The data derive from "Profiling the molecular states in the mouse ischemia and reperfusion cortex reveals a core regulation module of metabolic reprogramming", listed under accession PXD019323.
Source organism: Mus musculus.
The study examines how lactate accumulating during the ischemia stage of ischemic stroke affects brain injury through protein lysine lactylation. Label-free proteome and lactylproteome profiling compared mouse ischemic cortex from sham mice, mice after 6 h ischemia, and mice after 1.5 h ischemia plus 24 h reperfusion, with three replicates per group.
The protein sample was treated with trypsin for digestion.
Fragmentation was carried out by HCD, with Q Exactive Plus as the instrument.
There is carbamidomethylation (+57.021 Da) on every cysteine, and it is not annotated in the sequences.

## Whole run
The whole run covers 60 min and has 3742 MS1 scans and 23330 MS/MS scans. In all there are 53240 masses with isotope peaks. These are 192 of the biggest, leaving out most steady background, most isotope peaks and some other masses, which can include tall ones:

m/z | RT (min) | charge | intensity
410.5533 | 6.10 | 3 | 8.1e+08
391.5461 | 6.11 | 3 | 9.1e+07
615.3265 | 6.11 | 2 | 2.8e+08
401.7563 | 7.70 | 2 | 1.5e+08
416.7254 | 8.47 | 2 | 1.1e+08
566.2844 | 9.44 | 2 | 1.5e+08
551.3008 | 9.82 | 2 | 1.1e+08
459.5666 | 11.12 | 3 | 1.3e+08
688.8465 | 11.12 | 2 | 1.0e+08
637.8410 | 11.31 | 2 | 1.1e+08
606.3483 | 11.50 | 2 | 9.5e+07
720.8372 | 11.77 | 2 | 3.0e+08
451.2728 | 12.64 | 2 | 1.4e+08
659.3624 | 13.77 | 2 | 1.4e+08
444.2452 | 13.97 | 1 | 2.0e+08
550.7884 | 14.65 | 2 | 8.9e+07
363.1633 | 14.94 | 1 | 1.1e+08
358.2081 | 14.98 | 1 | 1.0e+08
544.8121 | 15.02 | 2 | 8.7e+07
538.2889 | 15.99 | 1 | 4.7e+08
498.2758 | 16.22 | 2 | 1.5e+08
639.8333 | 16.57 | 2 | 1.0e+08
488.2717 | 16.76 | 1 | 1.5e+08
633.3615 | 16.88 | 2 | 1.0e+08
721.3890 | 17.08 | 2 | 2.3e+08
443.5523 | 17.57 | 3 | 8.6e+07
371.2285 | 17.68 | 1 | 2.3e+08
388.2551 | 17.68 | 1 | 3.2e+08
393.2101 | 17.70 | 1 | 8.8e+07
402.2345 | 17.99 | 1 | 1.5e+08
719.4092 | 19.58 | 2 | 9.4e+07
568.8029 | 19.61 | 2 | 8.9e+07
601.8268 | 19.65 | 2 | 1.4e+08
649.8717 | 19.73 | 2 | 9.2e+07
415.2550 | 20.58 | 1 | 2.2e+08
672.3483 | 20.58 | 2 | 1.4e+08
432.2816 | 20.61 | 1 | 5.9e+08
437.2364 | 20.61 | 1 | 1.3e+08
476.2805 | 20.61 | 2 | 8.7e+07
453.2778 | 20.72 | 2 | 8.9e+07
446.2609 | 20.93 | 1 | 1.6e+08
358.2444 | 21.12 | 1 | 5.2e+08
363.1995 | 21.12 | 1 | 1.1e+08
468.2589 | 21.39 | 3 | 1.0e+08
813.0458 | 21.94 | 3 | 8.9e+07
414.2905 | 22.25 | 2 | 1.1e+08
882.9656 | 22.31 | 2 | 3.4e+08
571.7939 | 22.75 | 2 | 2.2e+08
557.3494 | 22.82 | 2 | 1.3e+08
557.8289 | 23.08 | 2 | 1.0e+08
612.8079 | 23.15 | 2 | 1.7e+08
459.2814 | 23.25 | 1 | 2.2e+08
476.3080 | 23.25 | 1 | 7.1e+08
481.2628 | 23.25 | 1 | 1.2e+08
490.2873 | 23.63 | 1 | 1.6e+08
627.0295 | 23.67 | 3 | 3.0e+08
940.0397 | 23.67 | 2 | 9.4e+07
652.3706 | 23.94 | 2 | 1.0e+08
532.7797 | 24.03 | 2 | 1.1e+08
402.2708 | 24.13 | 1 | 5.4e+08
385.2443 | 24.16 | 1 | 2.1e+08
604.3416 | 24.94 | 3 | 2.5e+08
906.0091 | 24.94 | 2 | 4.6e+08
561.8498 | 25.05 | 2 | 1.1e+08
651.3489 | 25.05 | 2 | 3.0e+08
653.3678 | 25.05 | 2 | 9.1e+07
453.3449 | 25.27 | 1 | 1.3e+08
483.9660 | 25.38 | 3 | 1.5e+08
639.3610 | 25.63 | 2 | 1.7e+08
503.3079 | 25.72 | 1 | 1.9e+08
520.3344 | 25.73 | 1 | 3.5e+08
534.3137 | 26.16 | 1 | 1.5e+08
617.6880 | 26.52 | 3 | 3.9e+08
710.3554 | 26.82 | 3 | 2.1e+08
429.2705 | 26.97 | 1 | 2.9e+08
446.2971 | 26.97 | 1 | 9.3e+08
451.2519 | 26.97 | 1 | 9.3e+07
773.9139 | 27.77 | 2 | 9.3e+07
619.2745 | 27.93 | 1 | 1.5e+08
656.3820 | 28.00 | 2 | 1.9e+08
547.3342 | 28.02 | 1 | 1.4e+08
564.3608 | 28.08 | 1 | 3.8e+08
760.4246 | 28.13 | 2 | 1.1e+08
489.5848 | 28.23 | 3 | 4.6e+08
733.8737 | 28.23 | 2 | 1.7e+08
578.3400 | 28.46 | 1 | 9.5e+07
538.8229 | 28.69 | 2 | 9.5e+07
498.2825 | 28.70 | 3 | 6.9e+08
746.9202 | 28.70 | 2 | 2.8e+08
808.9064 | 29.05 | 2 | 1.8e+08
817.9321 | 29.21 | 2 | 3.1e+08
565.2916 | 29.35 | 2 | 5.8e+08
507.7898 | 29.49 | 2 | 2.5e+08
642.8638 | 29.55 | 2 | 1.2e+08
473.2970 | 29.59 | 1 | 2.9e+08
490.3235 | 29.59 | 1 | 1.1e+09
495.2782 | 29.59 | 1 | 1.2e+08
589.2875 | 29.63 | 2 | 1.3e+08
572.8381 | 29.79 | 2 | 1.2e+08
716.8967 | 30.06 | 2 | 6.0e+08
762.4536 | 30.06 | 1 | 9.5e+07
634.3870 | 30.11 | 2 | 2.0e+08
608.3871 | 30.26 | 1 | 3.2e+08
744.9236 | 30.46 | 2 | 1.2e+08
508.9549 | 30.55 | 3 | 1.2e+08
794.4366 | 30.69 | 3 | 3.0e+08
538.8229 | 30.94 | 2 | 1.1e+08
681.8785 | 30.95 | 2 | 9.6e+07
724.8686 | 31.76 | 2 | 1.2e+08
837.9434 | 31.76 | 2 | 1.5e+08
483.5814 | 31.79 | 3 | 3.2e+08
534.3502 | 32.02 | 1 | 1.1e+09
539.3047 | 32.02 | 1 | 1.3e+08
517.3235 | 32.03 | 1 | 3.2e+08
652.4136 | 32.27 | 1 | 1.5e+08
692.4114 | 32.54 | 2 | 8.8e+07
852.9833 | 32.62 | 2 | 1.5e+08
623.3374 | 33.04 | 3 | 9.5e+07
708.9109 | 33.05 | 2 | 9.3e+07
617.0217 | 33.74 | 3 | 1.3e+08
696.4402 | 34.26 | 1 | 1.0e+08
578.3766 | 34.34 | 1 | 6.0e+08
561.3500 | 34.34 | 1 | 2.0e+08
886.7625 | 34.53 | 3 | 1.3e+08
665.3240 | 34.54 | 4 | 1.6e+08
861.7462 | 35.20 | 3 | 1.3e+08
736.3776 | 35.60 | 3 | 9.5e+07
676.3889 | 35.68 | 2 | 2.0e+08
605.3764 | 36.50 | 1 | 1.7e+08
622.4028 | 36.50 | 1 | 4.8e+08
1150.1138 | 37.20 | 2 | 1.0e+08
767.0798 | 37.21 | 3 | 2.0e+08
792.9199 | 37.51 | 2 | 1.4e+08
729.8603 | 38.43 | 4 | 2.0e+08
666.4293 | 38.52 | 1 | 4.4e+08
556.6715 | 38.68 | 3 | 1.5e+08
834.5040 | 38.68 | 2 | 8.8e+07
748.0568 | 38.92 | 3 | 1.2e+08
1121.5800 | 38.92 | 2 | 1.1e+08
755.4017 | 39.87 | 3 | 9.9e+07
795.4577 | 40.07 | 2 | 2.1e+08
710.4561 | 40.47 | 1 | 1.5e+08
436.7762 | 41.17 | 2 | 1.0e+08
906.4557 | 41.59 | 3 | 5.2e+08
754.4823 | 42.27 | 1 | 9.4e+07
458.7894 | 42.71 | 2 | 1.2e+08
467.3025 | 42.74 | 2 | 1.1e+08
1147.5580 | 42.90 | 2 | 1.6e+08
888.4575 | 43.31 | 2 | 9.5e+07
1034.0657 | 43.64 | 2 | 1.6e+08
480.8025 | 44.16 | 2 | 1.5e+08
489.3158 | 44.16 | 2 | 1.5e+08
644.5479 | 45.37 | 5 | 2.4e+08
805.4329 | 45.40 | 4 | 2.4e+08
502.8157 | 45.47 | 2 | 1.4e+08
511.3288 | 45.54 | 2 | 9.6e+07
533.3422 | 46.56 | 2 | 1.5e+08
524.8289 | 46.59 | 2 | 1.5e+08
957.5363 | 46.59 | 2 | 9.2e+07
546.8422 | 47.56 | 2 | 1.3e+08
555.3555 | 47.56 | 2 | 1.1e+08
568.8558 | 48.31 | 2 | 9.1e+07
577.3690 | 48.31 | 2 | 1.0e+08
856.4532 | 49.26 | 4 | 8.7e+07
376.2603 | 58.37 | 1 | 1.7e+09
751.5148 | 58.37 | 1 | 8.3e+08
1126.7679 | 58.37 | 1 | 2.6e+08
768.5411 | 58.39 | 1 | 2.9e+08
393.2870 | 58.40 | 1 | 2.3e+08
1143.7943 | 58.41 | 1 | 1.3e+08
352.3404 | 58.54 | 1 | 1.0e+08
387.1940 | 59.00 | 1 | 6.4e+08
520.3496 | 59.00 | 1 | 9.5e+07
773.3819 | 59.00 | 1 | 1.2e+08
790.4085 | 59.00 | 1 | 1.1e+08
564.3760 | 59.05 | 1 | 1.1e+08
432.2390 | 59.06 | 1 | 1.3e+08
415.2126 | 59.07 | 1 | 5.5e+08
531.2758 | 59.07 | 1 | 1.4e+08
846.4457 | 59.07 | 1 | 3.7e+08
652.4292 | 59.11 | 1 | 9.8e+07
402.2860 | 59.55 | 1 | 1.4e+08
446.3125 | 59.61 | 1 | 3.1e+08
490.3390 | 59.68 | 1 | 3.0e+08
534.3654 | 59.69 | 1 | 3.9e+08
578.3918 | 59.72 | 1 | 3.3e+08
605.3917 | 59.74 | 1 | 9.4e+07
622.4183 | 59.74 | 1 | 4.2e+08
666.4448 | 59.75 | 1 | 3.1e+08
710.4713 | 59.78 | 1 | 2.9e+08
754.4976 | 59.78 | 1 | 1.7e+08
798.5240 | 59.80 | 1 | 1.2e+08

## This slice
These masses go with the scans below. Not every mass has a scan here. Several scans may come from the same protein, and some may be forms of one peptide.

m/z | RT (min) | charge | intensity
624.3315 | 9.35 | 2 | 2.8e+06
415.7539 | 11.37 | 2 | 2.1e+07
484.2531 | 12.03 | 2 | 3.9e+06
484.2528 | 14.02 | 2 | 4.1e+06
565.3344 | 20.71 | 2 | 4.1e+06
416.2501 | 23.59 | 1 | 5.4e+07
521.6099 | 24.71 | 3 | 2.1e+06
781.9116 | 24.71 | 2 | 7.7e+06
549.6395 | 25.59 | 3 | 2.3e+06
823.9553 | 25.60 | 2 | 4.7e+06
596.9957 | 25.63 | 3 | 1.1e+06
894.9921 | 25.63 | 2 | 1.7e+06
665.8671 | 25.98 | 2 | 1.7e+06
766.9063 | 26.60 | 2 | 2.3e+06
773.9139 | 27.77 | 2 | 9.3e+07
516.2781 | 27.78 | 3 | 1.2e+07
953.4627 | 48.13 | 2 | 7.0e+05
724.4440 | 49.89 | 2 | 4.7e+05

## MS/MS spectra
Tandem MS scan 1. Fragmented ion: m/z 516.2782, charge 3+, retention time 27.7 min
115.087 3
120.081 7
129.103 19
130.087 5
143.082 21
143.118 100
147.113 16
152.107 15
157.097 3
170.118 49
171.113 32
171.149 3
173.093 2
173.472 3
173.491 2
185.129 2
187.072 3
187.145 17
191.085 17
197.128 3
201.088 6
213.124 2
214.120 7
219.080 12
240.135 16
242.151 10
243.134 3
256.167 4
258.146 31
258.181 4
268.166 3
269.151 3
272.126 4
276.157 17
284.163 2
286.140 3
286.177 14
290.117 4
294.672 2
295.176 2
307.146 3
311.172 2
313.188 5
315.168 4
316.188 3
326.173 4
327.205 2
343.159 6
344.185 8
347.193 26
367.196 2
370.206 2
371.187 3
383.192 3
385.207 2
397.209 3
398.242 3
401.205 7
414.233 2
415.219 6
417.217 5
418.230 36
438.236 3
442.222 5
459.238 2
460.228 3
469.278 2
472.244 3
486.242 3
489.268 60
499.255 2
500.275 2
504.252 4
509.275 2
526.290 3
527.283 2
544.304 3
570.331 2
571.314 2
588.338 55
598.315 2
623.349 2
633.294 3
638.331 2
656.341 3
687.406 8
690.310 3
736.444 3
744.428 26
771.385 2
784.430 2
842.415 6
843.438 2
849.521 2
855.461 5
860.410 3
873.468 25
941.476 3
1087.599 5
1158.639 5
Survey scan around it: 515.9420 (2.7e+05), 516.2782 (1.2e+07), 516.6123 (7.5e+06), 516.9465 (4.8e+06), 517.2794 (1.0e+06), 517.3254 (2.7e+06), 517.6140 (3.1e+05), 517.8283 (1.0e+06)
Ions assigned: 115.087 AA-CO internal, 129.103 y1-H2O, 130.087 y1-NH3, 143.082 AA internal, 143.118 a2, 147.113 y1, 157.097 GV internal, 171.113 b2, 173.093 AE-CO internal, 187.072 EG internal, 191.085 SM-CO internal, 201.088 AE internal, 214.120 AAA internal, 219.080 SM internal, 240.135 b3-H2O, 242.151 VAA internal, 256.167 GVV internal, 258.146 b3, 258.181 AK[+86.0368]-CO internal, 272.126 AAE internal, 276.157 y2, 286.140 EGV internal, 286.177 AK[+86.0368] internal, 290.117 SMA internal, 294.672 y6 2+, 313.188 VAAA internal, 316.188 K[+86.0368]E-CO internal, 326.173 K[+86.0368]E-H2O internal, 327.205 GVVA internal, 343.159 AAAE internal, 344.185 K[+86.0368]E internal, 347.193 y3, 385.207 EGVV internal, 397.209 AK[+86.0368]E-H2O internal, 401.205 y4-NH3, 415.219 AK[+86.0368]E internal, 417.217 MAK[+86.0368] internal, 418.230 y4, 460.228 b5, 472.244 y5-NH3, 489.268 y5, 500.275 K[+86.0368]EGV internal, 504.252 SMAK[+86.0368] internal, 544.304 y10 2+, 570.331 y6-H2O, 571.314 y6-NH3, 588.338 y6, 656.341 b6-H2O, 687.406 y7, 744.428 y8, 842.415 b8-H2O, 855.461 y9-H2O, 860.410 b8, 873.468 y9, 941.476 b9-H2O, 1087.599 y10, 1158.639 y11
Peptide: GLSMAK[+86.0368]EGVVAAAEK, 90%
From: Beta-synuclein (Sncb, Q91ZZ3)

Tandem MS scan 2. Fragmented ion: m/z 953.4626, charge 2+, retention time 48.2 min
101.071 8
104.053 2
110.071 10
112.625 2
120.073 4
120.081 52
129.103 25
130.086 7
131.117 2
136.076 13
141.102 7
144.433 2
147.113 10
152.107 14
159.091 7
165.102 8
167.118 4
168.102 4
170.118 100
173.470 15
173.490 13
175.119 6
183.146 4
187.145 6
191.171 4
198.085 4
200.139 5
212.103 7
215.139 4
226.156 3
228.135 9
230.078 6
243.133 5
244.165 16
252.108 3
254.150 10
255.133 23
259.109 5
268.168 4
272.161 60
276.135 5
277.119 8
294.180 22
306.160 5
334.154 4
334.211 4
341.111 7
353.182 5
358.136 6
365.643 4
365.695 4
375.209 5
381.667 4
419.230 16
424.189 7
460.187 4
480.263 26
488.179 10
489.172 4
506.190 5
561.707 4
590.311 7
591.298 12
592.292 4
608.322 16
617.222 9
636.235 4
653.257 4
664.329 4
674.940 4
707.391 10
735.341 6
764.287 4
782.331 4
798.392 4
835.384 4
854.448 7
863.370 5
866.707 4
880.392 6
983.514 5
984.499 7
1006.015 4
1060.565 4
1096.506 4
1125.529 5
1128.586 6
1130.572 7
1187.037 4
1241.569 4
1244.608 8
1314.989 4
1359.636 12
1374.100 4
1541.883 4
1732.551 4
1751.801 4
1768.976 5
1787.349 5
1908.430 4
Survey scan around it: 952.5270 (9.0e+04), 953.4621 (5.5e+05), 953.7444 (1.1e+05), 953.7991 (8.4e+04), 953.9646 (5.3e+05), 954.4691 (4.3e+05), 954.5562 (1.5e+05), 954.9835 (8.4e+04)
Ions assigned: 101.071 imm Q, 120.081 imm F, 129.103 y1-H2O, 130.086 y1-NH3, 147.113 y1, 159.091 imm W, 244.165 a2, 254.150 b2-H2O, 255.133 b2-NH3, 272.161 b2, 294.180 y2, 358.136 QDN internal, 419.230 b3, 424.189 FEF internal, 480.263 y3, 506.190 DNFE internal, 590.311 y4-H2O, 591.298 y4-NH3, 608.322 y4, 707.391 y5, 735.341 y11-H2O 2+, 854.448 y6, 983.514 y7, 1130.572 y8, 1244.608 y9, 1359.636 y10
Peptide: GK[+86.0368]FQDNFEFVQWFK, 90%
From: Microtubule-associated protein RP/EB family member 1 (Mapre1, Q61166)

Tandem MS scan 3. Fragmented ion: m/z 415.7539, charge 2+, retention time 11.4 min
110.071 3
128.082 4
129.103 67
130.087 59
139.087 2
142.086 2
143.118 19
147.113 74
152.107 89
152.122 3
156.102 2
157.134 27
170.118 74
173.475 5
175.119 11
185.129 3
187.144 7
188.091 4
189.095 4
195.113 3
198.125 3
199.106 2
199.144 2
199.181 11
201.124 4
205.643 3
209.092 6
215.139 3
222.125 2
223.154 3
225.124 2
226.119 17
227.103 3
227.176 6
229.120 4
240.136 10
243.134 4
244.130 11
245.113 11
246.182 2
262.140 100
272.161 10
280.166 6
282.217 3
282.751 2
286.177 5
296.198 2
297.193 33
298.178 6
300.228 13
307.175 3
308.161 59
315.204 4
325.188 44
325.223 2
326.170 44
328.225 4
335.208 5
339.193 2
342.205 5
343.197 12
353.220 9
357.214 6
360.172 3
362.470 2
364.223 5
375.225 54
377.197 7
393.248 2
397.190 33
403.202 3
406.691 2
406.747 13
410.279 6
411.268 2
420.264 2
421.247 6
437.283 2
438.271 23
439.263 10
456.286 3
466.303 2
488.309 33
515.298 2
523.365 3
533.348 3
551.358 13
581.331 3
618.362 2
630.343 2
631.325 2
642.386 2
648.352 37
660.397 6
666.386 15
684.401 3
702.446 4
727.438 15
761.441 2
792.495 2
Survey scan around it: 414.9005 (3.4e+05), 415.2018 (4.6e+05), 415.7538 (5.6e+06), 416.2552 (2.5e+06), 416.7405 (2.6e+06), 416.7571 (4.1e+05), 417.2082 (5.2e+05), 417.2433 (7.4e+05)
Ions assigned: 129.103 y1-H2O, 130.087 y1-NH3, 147.113 y1, 187.144 a1, 199.181 LL-CO internal, 201.124 LD-CO internal, 227.176 LL internal, 229.120 LD internal, 244.130 y2-H2O, 245.113 y2-NH3, 262.140 y2, 286.177 b2, 315.204 a3, 325.188 b3-H2O, 326.170 b3-NH3, 342.205 LLD internal, 343.197 b3, 357.214 y3-H2O, 375.225 y3, 406.747 parent-H2O 2+, 438.271 b4-H2O, 456.286 b4, 488.309 y4, 551.358 b5-H2O, 666.386 b6-H2O, 684.401 b6
Peptide: K[+86.0368]AGLLDK, 55%; K[+86.0368]ALGLDK, 10%; VDKLVEK, 5%

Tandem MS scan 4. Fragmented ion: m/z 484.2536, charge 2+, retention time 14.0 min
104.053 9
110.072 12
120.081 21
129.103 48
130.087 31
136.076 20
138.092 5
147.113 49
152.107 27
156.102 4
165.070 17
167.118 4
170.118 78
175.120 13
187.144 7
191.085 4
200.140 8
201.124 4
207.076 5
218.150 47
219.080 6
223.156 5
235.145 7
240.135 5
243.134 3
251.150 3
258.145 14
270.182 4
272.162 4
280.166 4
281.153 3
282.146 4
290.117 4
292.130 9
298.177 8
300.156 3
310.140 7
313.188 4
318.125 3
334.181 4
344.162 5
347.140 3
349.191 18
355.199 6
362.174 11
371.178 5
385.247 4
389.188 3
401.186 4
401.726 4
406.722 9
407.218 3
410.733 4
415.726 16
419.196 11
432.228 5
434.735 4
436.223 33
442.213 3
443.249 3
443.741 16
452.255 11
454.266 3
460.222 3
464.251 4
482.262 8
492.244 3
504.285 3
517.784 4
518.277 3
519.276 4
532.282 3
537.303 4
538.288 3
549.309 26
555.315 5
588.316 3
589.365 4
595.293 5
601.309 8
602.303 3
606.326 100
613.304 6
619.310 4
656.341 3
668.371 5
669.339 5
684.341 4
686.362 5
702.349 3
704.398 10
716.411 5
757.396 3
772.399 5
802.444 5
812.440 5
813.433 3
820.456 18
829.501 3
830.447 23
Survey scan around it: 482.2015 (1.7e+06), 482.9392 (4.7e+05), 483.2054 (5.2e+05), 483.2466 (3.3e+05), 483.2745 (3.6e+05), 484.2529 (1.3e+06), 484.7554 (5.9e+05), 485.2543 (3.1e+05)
Ions assigned: 104.053 imm M, 129.103 y1-H2O, 130.087 y1-NH3, 147.113 y1, 200.140 y2-H2O, 201.124 y2-NH3, 218.150 y2, 240.135 GLS-H2O internal, 258.145 GLS internal, 290.117 SMA internal, 298.177 b2-CH4SO, 334.181 a2, 344.162 b2-H2O, 349.191 y3, 355.199 b3-CH4SO, 362.174 b2, 385.247 K[+86.0368]GL internal, 389.188 GLSM internal, 401.186 b3-H2O, 401.726 y7-H2O 2+, 410.733 y7 2+, 419.196 b3, 436.223 y4, 452.255 parent-CH4SO 2+, 504.285 a4, 532.282 b4, 549.309 y5, 555.315 b5-CH4SO, 588.316 y6-H2O, 601.309 b5-H2O, 606.326 y6, 619.310 b5, 757.396 b7-CH4SO, 802.444 y7-H2O, 820.456 y7
Peptide: M[+15.9949]K[+86.0368]GLSMAK, 90%
From: Beta-synuclein (Sncb, Q91ZZ3)

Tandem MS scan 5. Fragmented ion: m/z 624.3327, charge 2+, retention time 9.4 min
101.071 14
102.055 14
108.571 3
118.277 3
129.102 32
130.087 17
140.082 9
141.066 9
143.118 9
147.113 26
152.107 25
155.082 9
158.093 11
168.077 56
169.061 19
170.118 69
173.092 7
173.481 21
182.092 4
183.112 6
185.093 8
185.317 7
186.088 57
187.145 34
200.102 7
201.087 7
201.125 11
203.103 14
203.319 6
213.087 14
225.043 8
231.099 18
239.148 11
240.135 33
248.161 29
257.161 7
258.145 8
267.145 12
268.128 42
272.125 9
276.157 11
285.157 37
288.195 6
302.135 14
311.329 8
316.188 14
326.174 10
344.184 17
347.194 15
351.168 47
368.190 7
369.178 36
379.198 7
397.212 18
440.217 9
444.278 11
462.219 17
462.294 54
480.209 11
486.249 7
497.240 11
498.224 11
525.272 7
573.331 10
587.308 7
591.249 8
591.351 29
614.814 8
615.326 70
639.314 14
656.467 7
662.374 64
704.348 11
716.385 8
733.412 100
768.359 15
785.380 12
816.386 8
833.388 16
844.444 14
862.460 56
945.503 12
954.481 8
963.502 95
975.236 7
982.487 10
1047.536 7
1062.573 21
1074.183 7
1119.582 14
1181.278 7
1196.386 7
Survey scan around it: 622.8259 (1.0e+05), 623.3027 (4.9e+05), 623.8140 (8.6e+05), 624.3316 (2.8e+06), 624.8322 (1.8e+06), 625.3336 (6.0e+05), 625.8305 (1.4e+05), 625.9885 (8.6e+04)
Ions assigned: 101.071 a1, 102.055 imm E, 129.102 y1-H2O, 130.087 y1-NH3, 147.113 y1, 158.093 a2, 168.077 b2-H2O, 169.061 b2-NH3, 173.092 EA-CO internal, 183.112 VT-H2O internal, 186.088 b2, 201.087 EA internal, 201.125 VT internal, 203.103 TE-CO internal, 213.087 TE-H2O internal, 231.099 TE internal, 240.135 GVT-H2O internal, 248.161 y2, 257.161 a3, 258.145 GVT internal, 267.145 b3-H2O, 268.128 b3-NH3, 272.125 EAA internal, 285.157 b3, 288.195 K[+86.0368]T-CO internal, 302.135 TEA internal, 316.188 K[+86.0368]T internal, 326.174 EK[+86.0368]-H2O internal, 344.184 EK[+86.0368] internal, 368.190 b4-H2O, 369.178 b4-NH3, 462.294 y3, 497.240 b5-H2O, 498.224 b5-NH3, 573.331 y4-H2O, 615.326 parent-H2O 2+, 639.314 b7-H2O, 662.374 y5, 716.385 y6-NH3, 733.412 y6, 768.359 b8-H2O, 844.444 y7-H2O, 862.460 y7, 963.502 y8, 982.487 b9-H2O, 1062.573 y9
Peptide: QGVTEAAEK[+86.0368]TK, 90%
From: Beta-synuclein (Sncb, Q91ZZ3) (or a close relative)

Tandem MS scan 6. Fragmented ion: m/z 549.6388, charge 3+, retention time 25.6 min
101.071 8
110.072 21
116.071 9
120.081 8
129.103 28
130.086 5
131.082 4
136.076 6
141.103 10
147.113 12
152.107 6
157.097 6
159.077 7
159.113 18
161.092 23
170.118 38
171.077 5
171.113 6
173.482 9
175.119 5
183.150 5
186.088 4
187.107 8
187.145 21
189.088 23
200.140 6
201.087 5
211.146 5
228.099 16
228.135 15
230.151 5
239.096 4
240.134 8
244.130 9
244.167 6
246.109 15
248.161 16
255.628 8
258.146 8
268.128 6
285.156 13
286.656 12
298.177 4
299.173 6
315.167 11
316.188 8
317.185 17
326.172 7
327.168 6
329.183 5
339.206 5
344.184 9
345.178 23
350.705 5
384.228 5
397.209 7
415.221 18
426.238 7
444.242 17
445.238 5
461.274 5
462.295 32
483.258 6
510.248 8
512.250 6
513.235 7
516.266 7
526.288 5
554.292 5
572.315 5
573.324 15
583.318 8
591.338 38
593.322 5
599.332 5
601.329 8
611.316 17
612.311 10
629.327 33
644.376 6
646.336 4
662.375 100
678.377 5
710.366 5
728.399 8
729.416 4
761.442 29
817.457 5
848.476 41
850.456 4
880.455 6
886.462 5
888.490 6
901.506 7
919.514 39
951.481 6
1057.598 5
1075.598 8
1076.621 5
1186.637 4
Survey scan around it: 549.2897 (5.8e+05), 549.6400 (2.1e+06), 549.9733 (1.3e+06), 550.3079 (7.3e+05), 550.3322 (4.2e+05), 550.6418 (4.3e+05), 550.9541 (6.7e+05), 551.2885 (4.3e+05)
Ions assigned: 101.071 imm Q, 116.071 y2-NH3 2+, 129.103 y1-H2O, 130.086 y1-NH3, 131.082 AS-CO internal, 147.113 y1, 157.097 GV internal, 159.077 AS internal, 159.113 SV-CO internal, 161.092 a2, 171.077 b2-H2O, 171.113 VA internal, 186.088 QG internal, 187.107 SV internal, 189.088 b2, 200.140 VQ-CO internal, 201.087 AE internal, 228.099 b3-H2O, 228.135 VQ internal, 230.151 y2-H2O, 240.134 VAS-H2O internal, 244.130 SGV internal, 246.109 b3, 248.161 y2, 258.146 VAS internal, 285.156 VQG internal, 298.177 K[+86.0368]T-H2O internal, 315.167 GVAS internal, 316.188 K[+86.0368]T internal, 317.185 a4, 326.172 EK[+86.0368]-H2O internal, 327.168 b4-H2O, 329.183 ASVA internal, 344.184 EK[+86.0368] internal, 345.178 b4, 384.228 GVVQ internal, 397.209 AEK[+86.0368]-H2O internal, 415.221 AEK[+86.0368] internal, 426.238 b5-H2O, 444.242 b5, 462.295 y3, 516.266 AEK[+86.0368]T internal, 554.292 b6-H2O, 573.324 y4-H2O, 591.338 y4, 593.322 y11-H2O 2+, 601.329 a7, 611.316 b7-H2O, 629.327 b7, 662.375 y5, 728.399 b8, 761.442 y6, 848.476 y7, 886.462 b10, 901.506 y8-H2O, 919.514 y8, 1057.598 y10-H2O, 1075.598 y10, 1186.637 y11-NH3
Peptide: TSGVVQGVASVAEK[+86.0368]TK, 90%
From: Beta-synuclein (Sncb, Q91ZZ3)

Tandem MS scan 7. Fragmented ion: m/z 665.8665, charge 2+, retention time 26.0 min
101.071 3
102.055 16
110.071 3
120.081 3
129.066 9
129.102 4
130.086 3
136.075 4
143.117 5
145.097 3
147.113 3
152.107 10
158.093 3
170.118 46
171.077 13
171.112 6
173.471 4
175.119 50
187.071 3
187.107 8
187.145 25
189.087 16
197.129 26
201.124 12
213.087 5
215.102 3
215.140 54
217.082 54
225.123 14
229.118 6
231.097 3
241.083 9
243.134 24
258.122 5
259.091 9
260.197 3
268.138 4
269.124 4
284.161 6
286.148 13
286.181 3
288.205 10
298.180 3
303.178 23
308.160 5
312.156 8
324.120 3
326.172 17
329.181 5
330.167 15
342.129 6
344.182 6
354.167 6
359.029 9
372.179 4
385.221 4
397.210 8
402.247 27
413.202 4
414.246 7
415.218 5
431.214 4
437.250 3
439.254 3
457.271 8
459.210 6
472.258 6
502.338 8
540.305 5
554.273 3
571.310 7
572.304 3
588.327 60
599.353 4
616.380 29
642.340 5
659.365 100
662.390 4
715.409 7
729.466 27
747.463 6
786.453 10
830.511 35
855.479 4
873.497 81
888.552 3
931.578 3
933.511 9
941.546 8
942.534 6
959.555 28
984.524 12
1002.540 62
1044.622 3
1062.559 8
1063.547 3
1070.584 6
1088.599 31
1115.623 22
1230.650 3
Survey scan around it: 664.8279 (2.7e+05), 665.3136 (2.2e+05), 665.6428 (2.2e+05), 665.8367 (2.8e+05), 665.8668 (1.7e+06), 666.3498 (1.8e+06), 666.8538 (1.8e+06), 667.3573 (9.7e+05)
Ions assigned: 102.055 a1, 158.093 y1-NH3, 175.119 y1, 215.140 a2, 225.123 b2-H2O, 243.134 b2, 288.205 y2, 329.181 TLN internal, 344.182 a3, 354.167 b3-H2O, 372.179 b3, 502.338 y3, 599.353 y4-NH3, 616.380 y4, 729.466 y5, 830.511 y6, 941.546 y7-H2O, 942.534 y7-NH3, 959.555 y7, 1070.584 y8-H2O, 1088.599 y8
Peptide: ELEETLNK[+86.0368]IR, 90%
From: CLIP-associating protein 2 (Clasp2, Q8BRT1)

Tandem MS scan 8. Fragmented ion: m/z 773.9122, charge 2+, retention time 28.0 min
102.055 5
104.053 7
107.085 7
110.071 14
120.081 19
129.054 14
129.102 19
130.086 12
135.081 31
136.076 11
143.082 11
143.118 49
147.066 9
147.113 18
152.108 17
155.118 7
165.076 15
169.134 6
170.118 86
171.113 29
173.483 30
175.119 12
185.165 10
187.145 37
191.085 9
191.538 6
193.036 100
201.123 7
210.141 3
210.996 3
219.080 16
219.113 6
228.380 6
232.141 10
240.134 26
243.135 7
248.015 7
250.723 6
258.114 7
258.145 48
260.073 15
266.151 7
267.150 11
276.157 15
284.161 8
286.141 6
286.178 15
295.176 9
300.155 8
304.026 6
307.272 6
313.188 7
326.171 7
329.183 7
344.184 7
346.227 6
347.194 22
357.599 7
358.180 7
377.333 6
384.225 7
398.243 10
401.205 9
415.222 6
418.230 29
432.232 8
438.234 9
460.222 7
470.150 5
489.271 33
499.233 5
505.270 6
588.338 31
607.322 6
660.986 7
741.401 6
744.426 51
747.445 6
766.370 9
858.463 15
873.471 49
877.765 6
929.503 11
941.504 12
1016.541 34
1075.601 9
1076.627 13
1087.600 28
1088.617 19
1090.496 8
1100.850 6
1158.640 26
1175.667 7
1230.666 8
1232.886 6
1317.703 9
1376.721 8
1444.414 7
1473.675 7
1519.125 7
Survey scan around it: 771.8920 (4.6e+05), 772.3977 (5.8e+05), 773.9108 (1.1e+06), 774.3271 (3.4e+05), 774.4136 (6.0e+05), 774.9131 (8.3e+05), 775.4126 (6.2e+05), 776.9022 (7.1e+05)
The same neutral mass as scan 1, at another charge and at about the same time. Shared peaks include scan 1's y3, y4, y5, y6, y8, y9, y10 and y11.
Ions assigned: 102.055 imm E, 104.053 imm M, 129.102 y1-H2O, 130.086 y1-NH3, 143.118 a2, 147.113 y1, 171.113 b2, 240.134 b3-H2O, 258.145 b3, 276.157 y2, 286.141 EGV internal, 313.188 VAAA internal, 329.183 y3-H2O, 347.194 y3, 401.205 y4-NH3, 415.222 AK[+86.0368]E internal, 418.230 y4, 432.232 a5, 460.222 b5, 489.271 y5, 588.338 y6, 744.426 y8, 873.471 y9, 1087.600 y10, 1158.640 y11, 1376.721 y13
Peptide: GLSMAK[+86.0368]EGVVAAAEK, 90%
From: Beta-synuclein (Sncb, Q91ZZ3)

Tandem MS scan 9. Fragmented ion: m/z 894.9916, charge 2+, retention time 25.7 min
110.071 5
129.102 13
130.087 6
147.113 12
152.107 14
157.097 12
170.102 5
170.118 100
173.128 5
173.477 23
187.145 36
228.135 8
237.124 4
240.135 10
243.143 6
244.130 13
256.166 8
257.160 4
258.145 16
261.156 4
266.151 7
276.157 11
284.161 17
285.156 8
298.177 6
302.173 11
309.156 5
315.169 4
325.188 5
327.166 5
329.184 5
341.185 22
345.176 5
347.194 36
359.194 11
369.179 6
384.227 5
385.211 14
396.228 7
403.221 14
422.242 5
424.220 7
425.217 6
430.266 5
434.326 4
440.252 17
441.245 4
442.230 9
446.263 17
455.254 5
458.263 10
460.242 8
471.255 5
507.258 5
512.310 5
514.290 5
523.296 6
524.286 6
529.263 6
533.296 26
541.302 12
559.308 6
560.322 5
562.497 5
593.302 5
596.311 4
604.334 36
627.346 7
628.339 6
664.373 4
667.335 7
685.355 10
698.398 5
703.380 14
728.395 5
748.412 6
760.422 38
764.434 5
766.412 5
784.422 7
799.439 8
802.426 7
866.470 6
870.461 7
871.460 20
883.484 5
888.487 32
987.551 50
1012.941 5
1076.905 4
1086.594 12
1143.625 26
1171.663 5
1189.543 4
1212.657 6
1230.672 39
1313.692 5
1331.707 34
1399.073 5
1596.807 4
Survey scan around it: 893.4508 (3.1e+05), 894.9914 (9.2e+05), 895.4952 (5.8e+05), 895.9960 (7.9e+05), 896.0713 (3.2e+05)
Ions assigned: 129.102 a2, 130.087 y1-NH3, 147.113 y1, 157.097 b2, 228.135 VQ internal, 244.130 b3, 256.166 GVV internal, 258.145 y2-H2O, 276.157 y2, 284.161 SK[+86.0368]-H2O internal, 285.156 VQG internal, 302.173 SK[+86.0368] internal, 315.169 GVAS internal, 329.184 y3-H2O, 341.185 GSK[+86.0368]-H2O internal, 345.176 TSGV internal, 347.194 y3, 359.194 GSK[+86.0368] internal, 384.227 GVVQ internal, 385.211 SK[+86.0368]T-H2O internal, 403.221 SK[+86.0368]T internal, 430.266 a4, 440.252 b4-H2O, 446.263 y4, 458.263 b4, 460.242 GSK[+86.0368]T internal, 533.296 y5, 541.302 b5-H2O, 559.308 b5, 604.334 y6, 628.339 b6-H2O, 685.355 b7-H2O, 748.412 b16-H2O 2+, 760.422 y8, 764.434 y15-H2O 2+, 784.422 b8-H2O, 802.426 b8, 870.461 y9-H2O, 871.460 y9-NH3, 883.484 b9-H2O, 888.487 y9, 987.551 y10, 1086.594 b11, 1143.625 y12, 1212.657 y13-H2O, 1230.672 y13, 1313.692 y14-H2O, 1331.707 y14
Peptide: VGSK[+86.0368]TSGVVQGVASVAEK, 90%
From: Beta-synuclein (Sncb, Q91ZZ3)

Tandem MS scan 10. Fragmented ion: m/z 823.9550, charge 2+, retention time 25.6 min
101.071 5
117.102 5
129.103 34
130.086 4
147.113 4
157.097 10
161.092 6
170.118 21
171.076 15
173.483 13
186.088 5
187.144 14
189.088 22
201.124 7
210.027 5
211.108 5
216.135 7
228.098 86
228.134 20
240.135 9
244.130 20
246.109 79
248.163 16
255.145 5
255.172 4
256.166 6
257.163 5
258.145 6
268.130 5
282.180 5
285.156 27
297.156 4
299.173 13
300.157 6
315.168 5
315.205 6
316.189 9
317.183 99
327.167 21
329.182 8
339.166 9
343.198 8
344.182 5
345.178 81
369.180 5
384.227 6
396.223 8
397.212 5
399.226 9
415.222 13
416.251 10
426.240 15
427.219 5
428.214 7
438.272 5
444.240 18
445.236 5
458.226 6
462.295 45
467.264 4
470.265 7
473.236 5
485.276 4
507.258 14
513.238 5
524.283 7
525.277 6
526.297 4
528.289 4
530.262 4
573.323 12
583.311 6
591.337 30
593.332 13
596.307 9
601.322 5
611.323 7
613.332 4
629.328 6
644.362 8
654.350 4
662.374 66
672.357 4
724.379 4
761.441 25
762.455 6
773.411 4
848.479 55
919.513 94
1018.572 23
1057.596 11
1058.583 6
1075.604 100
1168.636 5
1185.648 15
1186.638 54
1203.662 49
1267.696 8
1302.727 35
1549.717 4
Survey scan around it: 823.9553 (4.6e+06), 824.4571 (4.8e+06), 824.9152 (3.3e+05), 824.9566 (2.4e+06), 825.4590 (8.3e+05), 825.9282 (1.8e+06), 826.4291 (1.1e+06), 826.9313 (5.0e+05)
The same neutral mass as scan 6, in a different charge state and at about the same time. Shared peaks include that scan's y2, y3, y4, y5, y6, y7, y8 and y10.
Ions assigned: 101.071 imm Q, 129.103 y1-H2O, 130.086 y1-NH3, 147.113 y1, 157.097 GV internal, 161.092 a2, 171.076 b2-H2O, 186.088 QG internal, 189.088 b2, 228.098 b3-H2O, 228.134 VQ internal, 240.135 VAS-H2O internal, 244.130 SGV internal, 246.109 b3, 248.163 y2, 256.166 GVV internal, 258.145 VAS internal, 285.156 VQG internal, 300.157 VAE internal, 315.168 GVAS internal, 316.189 K[+86.0368]T internal, 317.183 a4, 327.167 b4-H2O, 329.182 ASVA internal, 343.198 SGVV internal, 344.182 EK[+86.0368] internal, 345.178 b4, 384.227 GVVQ internal, 397.212 AEK[+86.0368]-H2O internal, 415.222 AEK[+86.0368] internal, 426.240 b5-H2O, 462.295 y3, 573.323 y4-H2O, 591.337 y4, 593.332 y11-H2O 2+, 629.328 b7, 644.362 y5-H2O, 662.374 y5, 761.441 y6, 848.479 y7, 919.513 y8, 1018.572 y9, 1057.596 y10-H2O, 1058.583 y10-NH3, 1075.604 y10, 1185.648 y11-H2O, 1186.638 y11-NH3, 1203.662 y11, 1302.727 y12
Peptide: TSGVVQGVASVAEK[+86.0368]TK, 90%
From: Beta-synuclein (Sncb, Q91ZZ3)

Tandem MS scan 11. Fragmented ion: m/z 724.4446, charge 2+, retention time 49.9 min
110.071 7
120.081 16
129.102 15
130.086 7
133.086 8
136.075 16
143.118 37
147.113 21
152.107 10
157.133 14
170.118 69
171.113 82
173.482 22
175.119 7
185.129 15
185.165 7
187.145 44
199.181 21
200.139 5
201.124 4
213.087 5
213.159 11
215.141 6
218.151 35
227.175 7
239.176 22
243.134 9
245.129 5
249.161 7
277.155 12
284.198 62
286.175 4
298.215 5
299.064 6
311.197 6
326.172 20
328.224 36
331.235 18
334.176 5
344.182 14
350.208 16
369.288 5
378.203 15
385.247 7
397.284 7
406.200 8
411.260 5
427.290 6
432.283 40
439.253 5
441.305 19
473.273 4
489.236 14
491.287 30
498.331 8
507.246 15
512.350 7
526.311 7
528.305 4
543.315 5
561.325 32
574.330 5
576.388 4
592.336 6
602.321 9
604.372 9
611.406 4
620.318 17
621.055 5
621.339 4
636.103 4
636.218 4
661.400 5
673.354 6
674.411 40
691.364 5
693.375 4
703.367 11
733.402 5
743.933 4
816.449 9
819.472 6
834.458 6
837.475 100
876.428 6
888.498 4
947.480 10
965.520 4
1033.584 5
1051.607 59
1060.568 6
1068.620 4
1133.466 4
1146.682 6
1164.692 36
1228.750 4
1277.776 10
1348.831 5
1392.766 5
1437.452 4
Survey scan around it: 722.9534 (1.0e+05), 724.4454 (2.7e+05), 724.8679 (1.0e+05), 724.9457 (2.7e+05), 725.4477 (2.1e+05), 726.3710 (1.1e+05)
Ions assigned: 129.102 y1-H2O, 130.086 y1-NH3, 136.075 imm Y, 143.118 a2, 147.113 y1, 157.133 AI-CO internal, 171.113 b2, 185.129 AI internal, 187.145 TL-CO internal, 199.181 IL-CO internal, 200.139 y2-H2O, 201.124 y2-NH3, 215.141 TL internal, 218.151 y2, 227.175 IL internal, 243.134 IE internal, 249.161 YI-CO internal, 277.155 YI internal, 284.198 b3, 286.175 TLA internal, 298.215 AIL internal, 326.172 IET-H2O internal, 328.224 LK[+86.0368] internal, 331.235 y3, 344.182 IET internal, 350.208 K[+86.0368]Y-CO internal, 369.288 a4, 378.203 K[+86.0368]Y internal, 397.284 b4, 406.200 YIE internal, 432.283 y4, 441.305 ILK[+86.0368] internal, 491.287 LK[+86.0368]Y internal, 507.246 YIET internal, 512.350 AILK[+86.0368] internal, 526.311 y8 2+, 543.315 y5-H2O, 561.325 y5, 574.330 y9-NH3 2+, 604.372 ILK[+86.0368]Y internal, 674.411 y6, 837.475 y7, 1051.607 y8, 1146.682 y9-H2O, 1164.692 y9, 1277.776 y10
Peptide: VAILK[+86.0368]YIETLAK, 90%
From: CLIP-associating protein 2 (Clasp2, Q8BRT1)

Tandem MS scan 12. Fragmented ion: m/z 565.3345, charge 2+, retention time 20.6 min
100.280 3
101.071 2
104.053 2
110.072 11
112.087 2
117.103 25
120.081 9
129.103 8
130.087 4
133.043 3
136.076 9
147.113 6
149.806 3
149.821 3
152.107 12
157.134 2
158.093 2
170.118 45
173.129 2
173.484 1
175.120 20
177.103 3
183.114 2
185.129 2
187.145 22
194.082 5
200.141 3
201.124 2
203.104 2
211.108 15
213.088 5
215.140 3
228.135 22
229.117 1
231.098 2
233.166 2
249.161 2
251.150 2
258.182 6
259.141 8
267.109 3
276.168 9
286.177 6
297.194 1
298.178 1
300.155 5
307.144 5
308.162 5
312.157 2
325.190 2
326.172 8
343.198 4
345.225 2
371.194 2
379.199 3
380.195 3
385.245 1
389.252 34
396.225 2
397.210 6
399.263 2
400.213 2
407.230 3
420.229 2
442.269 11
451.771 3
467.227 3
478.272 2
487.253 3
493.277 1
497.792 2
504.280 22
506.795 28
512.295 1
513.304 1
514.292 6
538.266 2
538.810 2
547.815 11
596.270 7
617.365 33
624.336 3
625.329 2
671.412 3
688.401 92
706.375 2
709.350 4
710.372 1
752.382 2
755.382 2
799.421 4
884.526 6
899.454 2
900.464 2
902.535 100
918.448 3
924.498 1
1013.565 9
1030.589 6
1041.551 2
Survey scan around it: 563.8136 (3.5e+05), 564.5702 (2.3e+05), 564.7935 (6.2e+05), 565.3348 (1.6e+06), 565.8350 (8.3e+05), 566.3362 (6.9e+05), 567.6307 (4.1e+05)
Ions assigned: 101.071 imm Q, 112.087 imm R-NH3, 157.134 AL-CO internal, 158.093 y1-NH3, 175.120 y1, 185.129 AL internal, 187.145 IT-CO internal, 200.141 a2, 201.124 LD-CO internal, 211.108 b2-NH3, 215.140 IT internal, 228.135 b2, 229.117 LD internal, 258.182 K[+86.0368]A-CO internal, 259.141 y2-NH3, 276.168 y2, 286.177 K[+86.0368]A internal, 300.155 ALD internal, 343.198 QK[+86.0368] internal, 389.252 y3, 399.263 K[+86.0368]AL internal, 442.269 b3, 451.771 y7 2+, 487.253 y4-NH3, 504.280 y4, 506.795 y8-H2O 2+, 513.304 b4, 514.292 K[+86.0368]ALD internal, 617.365 y5, 688.401 y6, 884.526 y7-H2O, 902.535 y7, 1013.565 y8-NH3, 1030.589 y8
Peptide: VQK[+86.0368]ALDITR, 90%
From: CLIP-associating protein 2 (Clasp2, Q8BRT1)

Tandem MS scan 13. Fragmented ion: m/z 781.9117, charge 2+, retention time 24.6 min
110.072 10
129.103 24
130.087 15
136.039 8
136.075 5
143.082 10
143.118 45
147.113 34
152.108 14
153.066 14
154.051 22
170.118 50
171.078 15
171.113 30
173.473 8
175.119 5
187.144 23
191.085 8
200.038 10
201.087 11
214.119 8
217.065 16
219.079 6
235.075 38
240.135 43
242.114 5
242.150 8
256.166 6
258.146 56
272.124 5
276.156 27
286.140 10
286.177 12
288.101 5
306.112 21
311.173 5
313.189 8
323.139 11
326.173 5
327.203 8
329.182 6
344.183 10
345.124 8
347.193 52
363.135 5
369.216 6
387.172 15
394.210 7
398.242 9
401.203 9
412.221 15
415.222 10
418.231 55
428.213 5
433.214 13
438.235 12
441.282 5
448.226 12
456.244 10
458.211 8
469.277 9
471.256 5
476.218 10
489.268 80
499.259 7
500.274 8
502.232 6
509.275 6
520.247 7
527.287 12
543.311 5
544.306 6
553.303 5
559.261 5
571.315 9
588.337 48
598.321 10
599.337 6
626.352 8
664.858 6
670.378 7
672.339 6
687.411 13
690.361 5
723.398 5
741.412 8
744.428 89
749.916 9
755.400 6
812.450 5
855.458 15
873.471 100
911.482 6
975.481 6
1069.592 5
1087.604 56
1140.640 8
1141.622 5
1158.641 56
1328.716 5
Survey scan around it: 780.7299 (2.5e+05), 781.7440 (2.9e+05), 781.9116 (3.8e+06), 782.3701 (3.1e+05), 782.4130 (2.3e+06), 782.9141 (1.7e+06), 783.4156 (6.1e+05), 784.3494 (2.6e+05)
Against scan 1, this peptide measures about 16.00 Da heavier. The peaks in common include that scan's y5, y6, y7, y8, y9, y10, y10 2+ and y11. Shifted by that mass: scan 1's b5 to 476.218.
Ions assigned: 129.103 y1-H2O, 130.087 y1-NH3, 143.082 AA internal, 143.118 a2, 147.113 y1, 171.113 b2, 191.085 M[+15.9949]A-CO internal, 201.087 AE internal, 214.119 AAA internal, 217.065 SM[+15.9949]-H2O internal, 219.079 M[+15.9949]A internal, 235.075 SM[+15.9949] internal, 240.135 b3-H2O, 242.150 VAA internal, 256.166 GVV internal, 258.146 b3, 272.124 AAE internal, 276.156 y2, 286.140 EGV internal, 286.177 AK[+86.0368] internal, 288.101 SM[+15.9949]A-H2O internal, 306.112 SM[+15.9949]A internal, 313.189 VAAA internal, 326.173 K[+86.0368]E-H2O internal, 327.203 GVVA internal, 329.182 y3-H2O, 344.183 K[+86.0368]E internal, 347.193 y3, 387.172 b4-H2O, 401.203 y4-NH3, 412.221 b5-CH4SO, 415.222 AK[+86.0368]E internal, 418.231 y4, 433.214 M[+15.9949]AK[+86.0368] internal, 448.226 a5, 458.211 b5-H2O, 471.256 y5-H2O, 476.218 b5, 489.268 y5, 500.274 K[+86.0368]EGV internal, 520.247 SM[+15.9949]AK[+86.0368] internal, 544.306 y10 2+, 571.315 y6-NH3, 588.337 y6, 626.352 b6-CH4SO, 670.378 y7-NH3, 672.339 b6-H2O, 687.411 y7, 744.428 y8, 749.916 parent-CH4SO 2+, 755.400 b7-CH4SO, 855.458 y9-H2O, 873.471 y9, 911.482 b9-CH4SO, 975.481 b9, 1069.592 y10-H2O, 1087.604 y10, 1140.640 y11-H2O, 1141.622 y11-NH3, 1158.641 y11, 1328.716 y13-CH4SO
Peptide: GLSM[+15.9949]AK[+86.0368]EGVVAAAEK, 90%
From: Beta-synuclein (Sncb, Q91ZZ3)

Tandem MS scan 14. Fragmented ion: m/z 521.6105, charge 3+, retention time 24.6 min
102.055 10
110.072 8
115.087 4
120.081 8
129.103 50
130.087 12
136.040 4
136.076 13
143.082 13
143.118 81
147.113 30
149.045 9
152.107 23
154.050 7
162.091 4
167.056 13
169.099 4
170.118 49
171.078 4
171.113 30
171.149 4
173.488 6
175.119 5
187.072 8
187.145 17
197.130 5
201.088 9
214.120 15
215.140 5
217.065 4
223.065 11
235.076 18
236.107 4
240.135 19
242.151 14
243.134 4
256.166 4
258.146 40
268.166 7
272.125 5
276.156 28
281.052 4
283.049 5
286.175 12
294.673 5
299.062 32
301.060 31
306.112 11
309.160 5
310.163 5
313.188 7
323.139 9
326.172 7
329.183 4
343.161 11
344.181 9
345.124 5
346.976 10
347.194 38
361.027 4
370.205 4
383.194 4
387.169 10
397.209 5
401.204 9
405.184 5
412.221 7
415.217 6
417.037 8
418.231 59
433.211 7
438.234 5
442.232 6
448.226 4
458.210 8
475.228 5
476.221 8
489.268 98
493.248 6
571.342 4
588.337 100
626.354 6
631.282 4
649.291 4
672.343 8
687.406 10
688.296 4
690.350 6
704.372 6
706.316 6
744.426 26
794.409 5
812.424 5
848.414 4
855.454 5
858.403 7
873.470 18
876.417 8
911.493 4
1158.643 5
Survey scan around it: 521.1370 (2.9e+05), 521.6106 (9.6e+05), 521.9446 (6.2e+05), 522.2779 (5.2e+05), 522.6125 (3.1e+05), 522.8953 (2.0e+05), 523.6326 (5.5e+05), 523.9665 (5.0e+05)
The same neutral mass as scan 13, at another charge and at about the same time. Shared peaks include scan 13's y3, y4, y5, y6, y7, y8, y9 and y11.
Ions assigned: 102.055 imm E, 115.087 AA-CO internal, 129.103 y1-H2O, 130.087 y1-NH3, 143.082 AA internal, 143.118 a2, 147.113 y1, 171.113 b2, 187.072 EG internal, 201.088 AE internal, 214.120 AAA internal, 217.065 SM[+15.9949]-H2O internal, 235.076 SM[+15.9949] internal, 240.135 b3-H2O, 242.151 VAA internal, 256.166 GVV internal, 258.146 b3, 272.125 AAE internal, 276.156 y2, 286.175 AK[+86.0368] internal, 294.673 y6 2+, 306.112 SM[+15.9949]A internal, 313.188 VAAA internal, 326.172 K[+86.0368]E-H2O internal, 329.183 y3-H2O, 343.161 AAAE internal, 344.181 K[+86.0368]E internal, 347.194 y3, 387.169 b4-H2O, 397.209 AK[+86.0368]E-H2O internal, 401.204 y4-NH3, 405.184 b4, 412.221 b5-CH4SO, 415.217 AK[+86.0368]E internal, 418.231 y4, 433.211 M[+15.9949]AK[+86.0368] internal, 448.226 a5, 458.210 b5-H2O, 476.221 b5, 489.268 y5, 588.337 y6, 626.354 b6-CH4SO, 672.343 b6-H2O, 687.406 y7, 690.350 b6, 744.426 y8, 855.454 y9-H2O, 858.403 b8-H2O, 873.470 y9, 876.417 b8, 1158.643 y11
Peptide: GLSM[+15.9949]AK[+86.0368]EGVVAAAEK, 90%
From: Beta-synuclein (Sncb, Q91ZZ3)

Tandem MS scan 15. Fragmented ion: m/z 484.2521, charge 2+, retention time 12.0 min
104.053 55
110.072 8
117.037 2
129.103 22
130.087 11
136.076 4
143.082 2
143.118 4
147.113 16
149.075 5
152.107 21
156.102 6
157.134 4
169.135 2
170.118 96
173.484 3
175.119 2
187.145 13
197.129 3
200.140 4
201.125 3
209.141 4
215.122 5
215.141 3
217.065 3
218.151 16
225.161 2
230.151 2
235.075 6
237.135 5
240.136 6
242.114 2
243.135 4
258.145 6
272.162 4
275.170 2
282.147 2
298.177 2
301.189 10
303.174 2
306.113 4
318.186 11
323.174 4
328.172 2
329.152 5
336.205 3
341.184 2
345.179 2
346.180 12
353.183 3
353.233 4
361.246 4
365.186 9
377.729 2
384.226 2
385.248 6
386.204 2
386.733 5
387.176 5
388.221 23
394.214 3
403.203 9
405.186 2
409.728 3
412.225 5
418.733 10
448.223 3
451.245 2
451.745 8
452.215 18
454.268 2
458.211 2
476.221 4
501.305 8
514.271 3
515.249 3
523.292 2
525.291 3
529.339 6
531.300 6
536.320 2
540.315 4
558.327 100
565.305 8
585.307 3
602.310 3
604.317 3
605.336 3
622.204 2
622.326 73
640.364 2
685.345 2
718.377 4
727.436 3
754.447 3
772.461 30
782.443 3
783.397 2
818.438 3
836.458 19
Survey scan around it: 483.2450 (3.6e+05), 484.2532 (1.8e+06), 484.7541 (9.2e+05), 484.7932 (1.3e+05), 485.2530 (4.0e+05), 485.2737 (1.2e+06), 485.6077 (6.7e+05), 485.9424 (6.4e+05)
Ions assigned: 104.053 imm M, 129.103 y1-H2O, 130.087 y1-NH3, 147.113 y1, 200.140 y2-H2O, 201.125 y2-NH3, 218.151 y2, 240.136 GLS-H2O internal, 258.145 GLS internal, 301.189 y3-CH4SO, 306.113 SM[+15.9949]A internal, 318.186 a2, 328.172 b2-H2O, 329.152 b2-NH3, 346.180 b2, 365.186 y3, 385.248 K[+86.0368]GL internal, 386.733 y7-CH4SO 2+, 388.221 y4-CH4SO, 403.203 b3, 409.728 y7-H2O 2+, 418.733 y7 2+, 452.215 y4, 501.305 y5-CH4SO, 558.327 y6-CH4SO, 565.305 y5, 585.307 b5-H2O, 604.317 y6-H2O, 622.326 y6, 772.461 y7-CH4SO, 836.458 y7
Peptide: MK[+86.0368]GLSM[+15.9949]AK, 90%
From: Beta-synuclein (Sncb, Q91ZZ3)

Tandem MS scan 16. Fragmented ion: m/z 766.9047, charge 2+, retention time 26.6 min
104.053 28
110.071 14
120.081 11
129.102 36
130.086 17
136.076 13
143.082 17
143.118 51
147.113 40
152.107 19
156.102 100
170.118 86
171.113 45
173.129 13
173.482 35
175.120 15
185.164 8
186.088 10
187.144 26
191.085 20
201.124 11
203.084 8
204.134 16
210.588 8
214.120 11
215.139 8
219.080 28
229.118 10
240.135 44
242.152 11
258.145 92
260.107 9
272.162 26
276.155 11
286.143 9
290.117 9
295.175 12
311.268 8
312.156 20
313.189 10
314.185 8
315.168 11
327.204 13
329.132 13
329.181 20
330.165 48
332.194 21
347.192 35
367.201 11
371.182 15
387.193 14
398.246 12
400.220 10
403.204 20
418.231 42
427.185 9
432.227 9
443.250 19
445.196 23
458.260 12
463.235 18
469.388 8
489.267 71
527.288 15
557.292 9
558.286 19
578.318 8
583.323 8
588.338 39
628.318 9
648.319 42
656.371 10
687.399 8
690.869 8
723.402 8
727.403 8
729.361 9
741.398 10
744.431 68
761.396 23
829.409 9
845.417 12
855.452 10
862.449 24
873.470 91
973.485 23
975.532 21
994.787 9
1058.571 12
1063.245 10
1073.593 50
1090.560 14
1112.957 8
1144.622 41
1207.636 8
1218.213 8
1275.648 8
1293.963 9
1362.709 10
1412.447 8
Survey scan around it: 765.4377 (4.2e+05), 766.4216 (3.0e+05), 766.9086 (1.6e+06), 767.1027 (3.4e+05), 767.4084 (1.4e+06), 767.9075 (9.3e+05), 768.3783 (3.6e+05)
Relative to scan 8, this peptide measures about 14.01 Da lighter. The peaks in common include scan 8's y1, y2, y3, y4, y5, y6, y8 and y9. Shifted by that mass: that scan's y10 to 1073.593, y11 to 1144.622, y13 to 1362.709.
Ions assigned: 104.053 imm M, 129.102 y1-H2O, 130.086 y1-NH3, 143.082 AA internal, 143.118 a2, 147.113 y1, 171.113 b2, 173.129 LS-CO internal, 191.085 SM-CO internal, 201.124 LS internal, 203.084 MA internal, 214.120 AAA internal, 219.080 SM internal, 240.135 b3-H2O, 242.152 VAA internal, 258.145 b3, 272.162 AK[+72.0211] internal, 276.155 y2, 286.143 EGV internal, 290.117 SMA internal, 313.189 VAAA internal, 327.204 GVVA internal, 329.181 y3-H2O, 330.165 y3-NH3, 347.192 y3, 371.182 b4-H2O, 400.220 y4-H2O, 403.204 MAK[+72.0211] internal, 418.231 y4, 489.267 y5, 558.286 b11 2+, 588.338 y6, 687.399 y7, 727.403 y8-NH3, 744.431 y8, 855.452 y9-H2O, 873.470 y9, 1073.593 y10, 1144.622 y11, 1275.648 y12, 1362.709 y13
Peptide: GLSMAK[+72.0211]EGVVAAAEK, 90%
From: Beta-synuclein (Sncb, Q91ZZ3)

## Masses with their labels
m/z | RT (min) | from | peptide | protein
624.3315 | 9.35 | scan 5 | QGVTEAAEK[+86.0368]TK | Sncb (or a close relative)
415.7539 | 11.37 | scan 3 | K[+86.0368]AGLLDK (uncertain) | -
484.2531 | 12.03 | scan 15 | MK[+86.0368]GLSM[+15.9949]AK | Sncb
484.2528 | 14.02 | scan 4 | M[+15.9949]K[+86.0368]GLSMAK | Sncb
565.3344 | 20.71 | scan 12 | VQK[+86.0368]ALDITR | Clasp2
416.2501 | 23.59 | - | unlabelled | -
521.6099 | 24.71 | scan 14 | GLSM[+15.9949]AK[+86.0368]EGVVAAAEK | Sncb
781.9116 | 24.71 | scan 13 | GLSM[+15.9949]AK[+86.0368]EGVVAAAEK | Sncb
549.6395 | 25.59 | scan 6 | TSGVVQGVASVAEK[+86.0368]TK | Sncb
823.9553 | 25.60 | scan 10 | TSGVVQGVASVAEK[+86.0368]TK | Sncb
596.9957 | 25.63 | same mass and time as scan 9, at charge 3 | VGSK[+86.0368]TSGVVQGVASVAEK | Sncb
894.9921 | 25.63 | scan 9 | VGSK[+86.0368]TSGVVQGVASVAEK | Sncb
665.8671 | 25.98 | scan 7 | ELEETLNK[+86.0368]IR | Clasp2
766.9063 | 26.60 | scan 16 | GLSMAK[+72.0211]EGVVAAAEK | Sncb
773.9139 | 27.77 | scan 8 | GLSMAK[+86.0368]EGVVAAAEK | Sncb
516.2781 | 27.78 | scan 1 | GLSMAK[+86.0368]EGVVAAAEK | Sncb
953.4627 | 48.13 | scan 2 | GK[+86.0368]FQDNFEFVQWFK | Mapre1
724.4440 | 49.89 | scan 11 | VAILK[+86.0368]YIETLAK | Clasp2

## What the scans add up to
- Scans 1, 4, 5, 6, 8, 9, 10, 13, 14, 15 and 16: 5 peptides of Beta-synuclein (Sncb, Q91ZZ3). These scans cover residues 5-21, 24-34 and 40-59 of its 133 residues. 1 of the peptides could also come from a close relative.
- Scans 7, 11 and 12: 3 peptides of CLIP-associating protein 2 (Clasp2, Q8BRT1). These scans cover residues 93-102, 749-757 and 786-797 of its 1286 residues.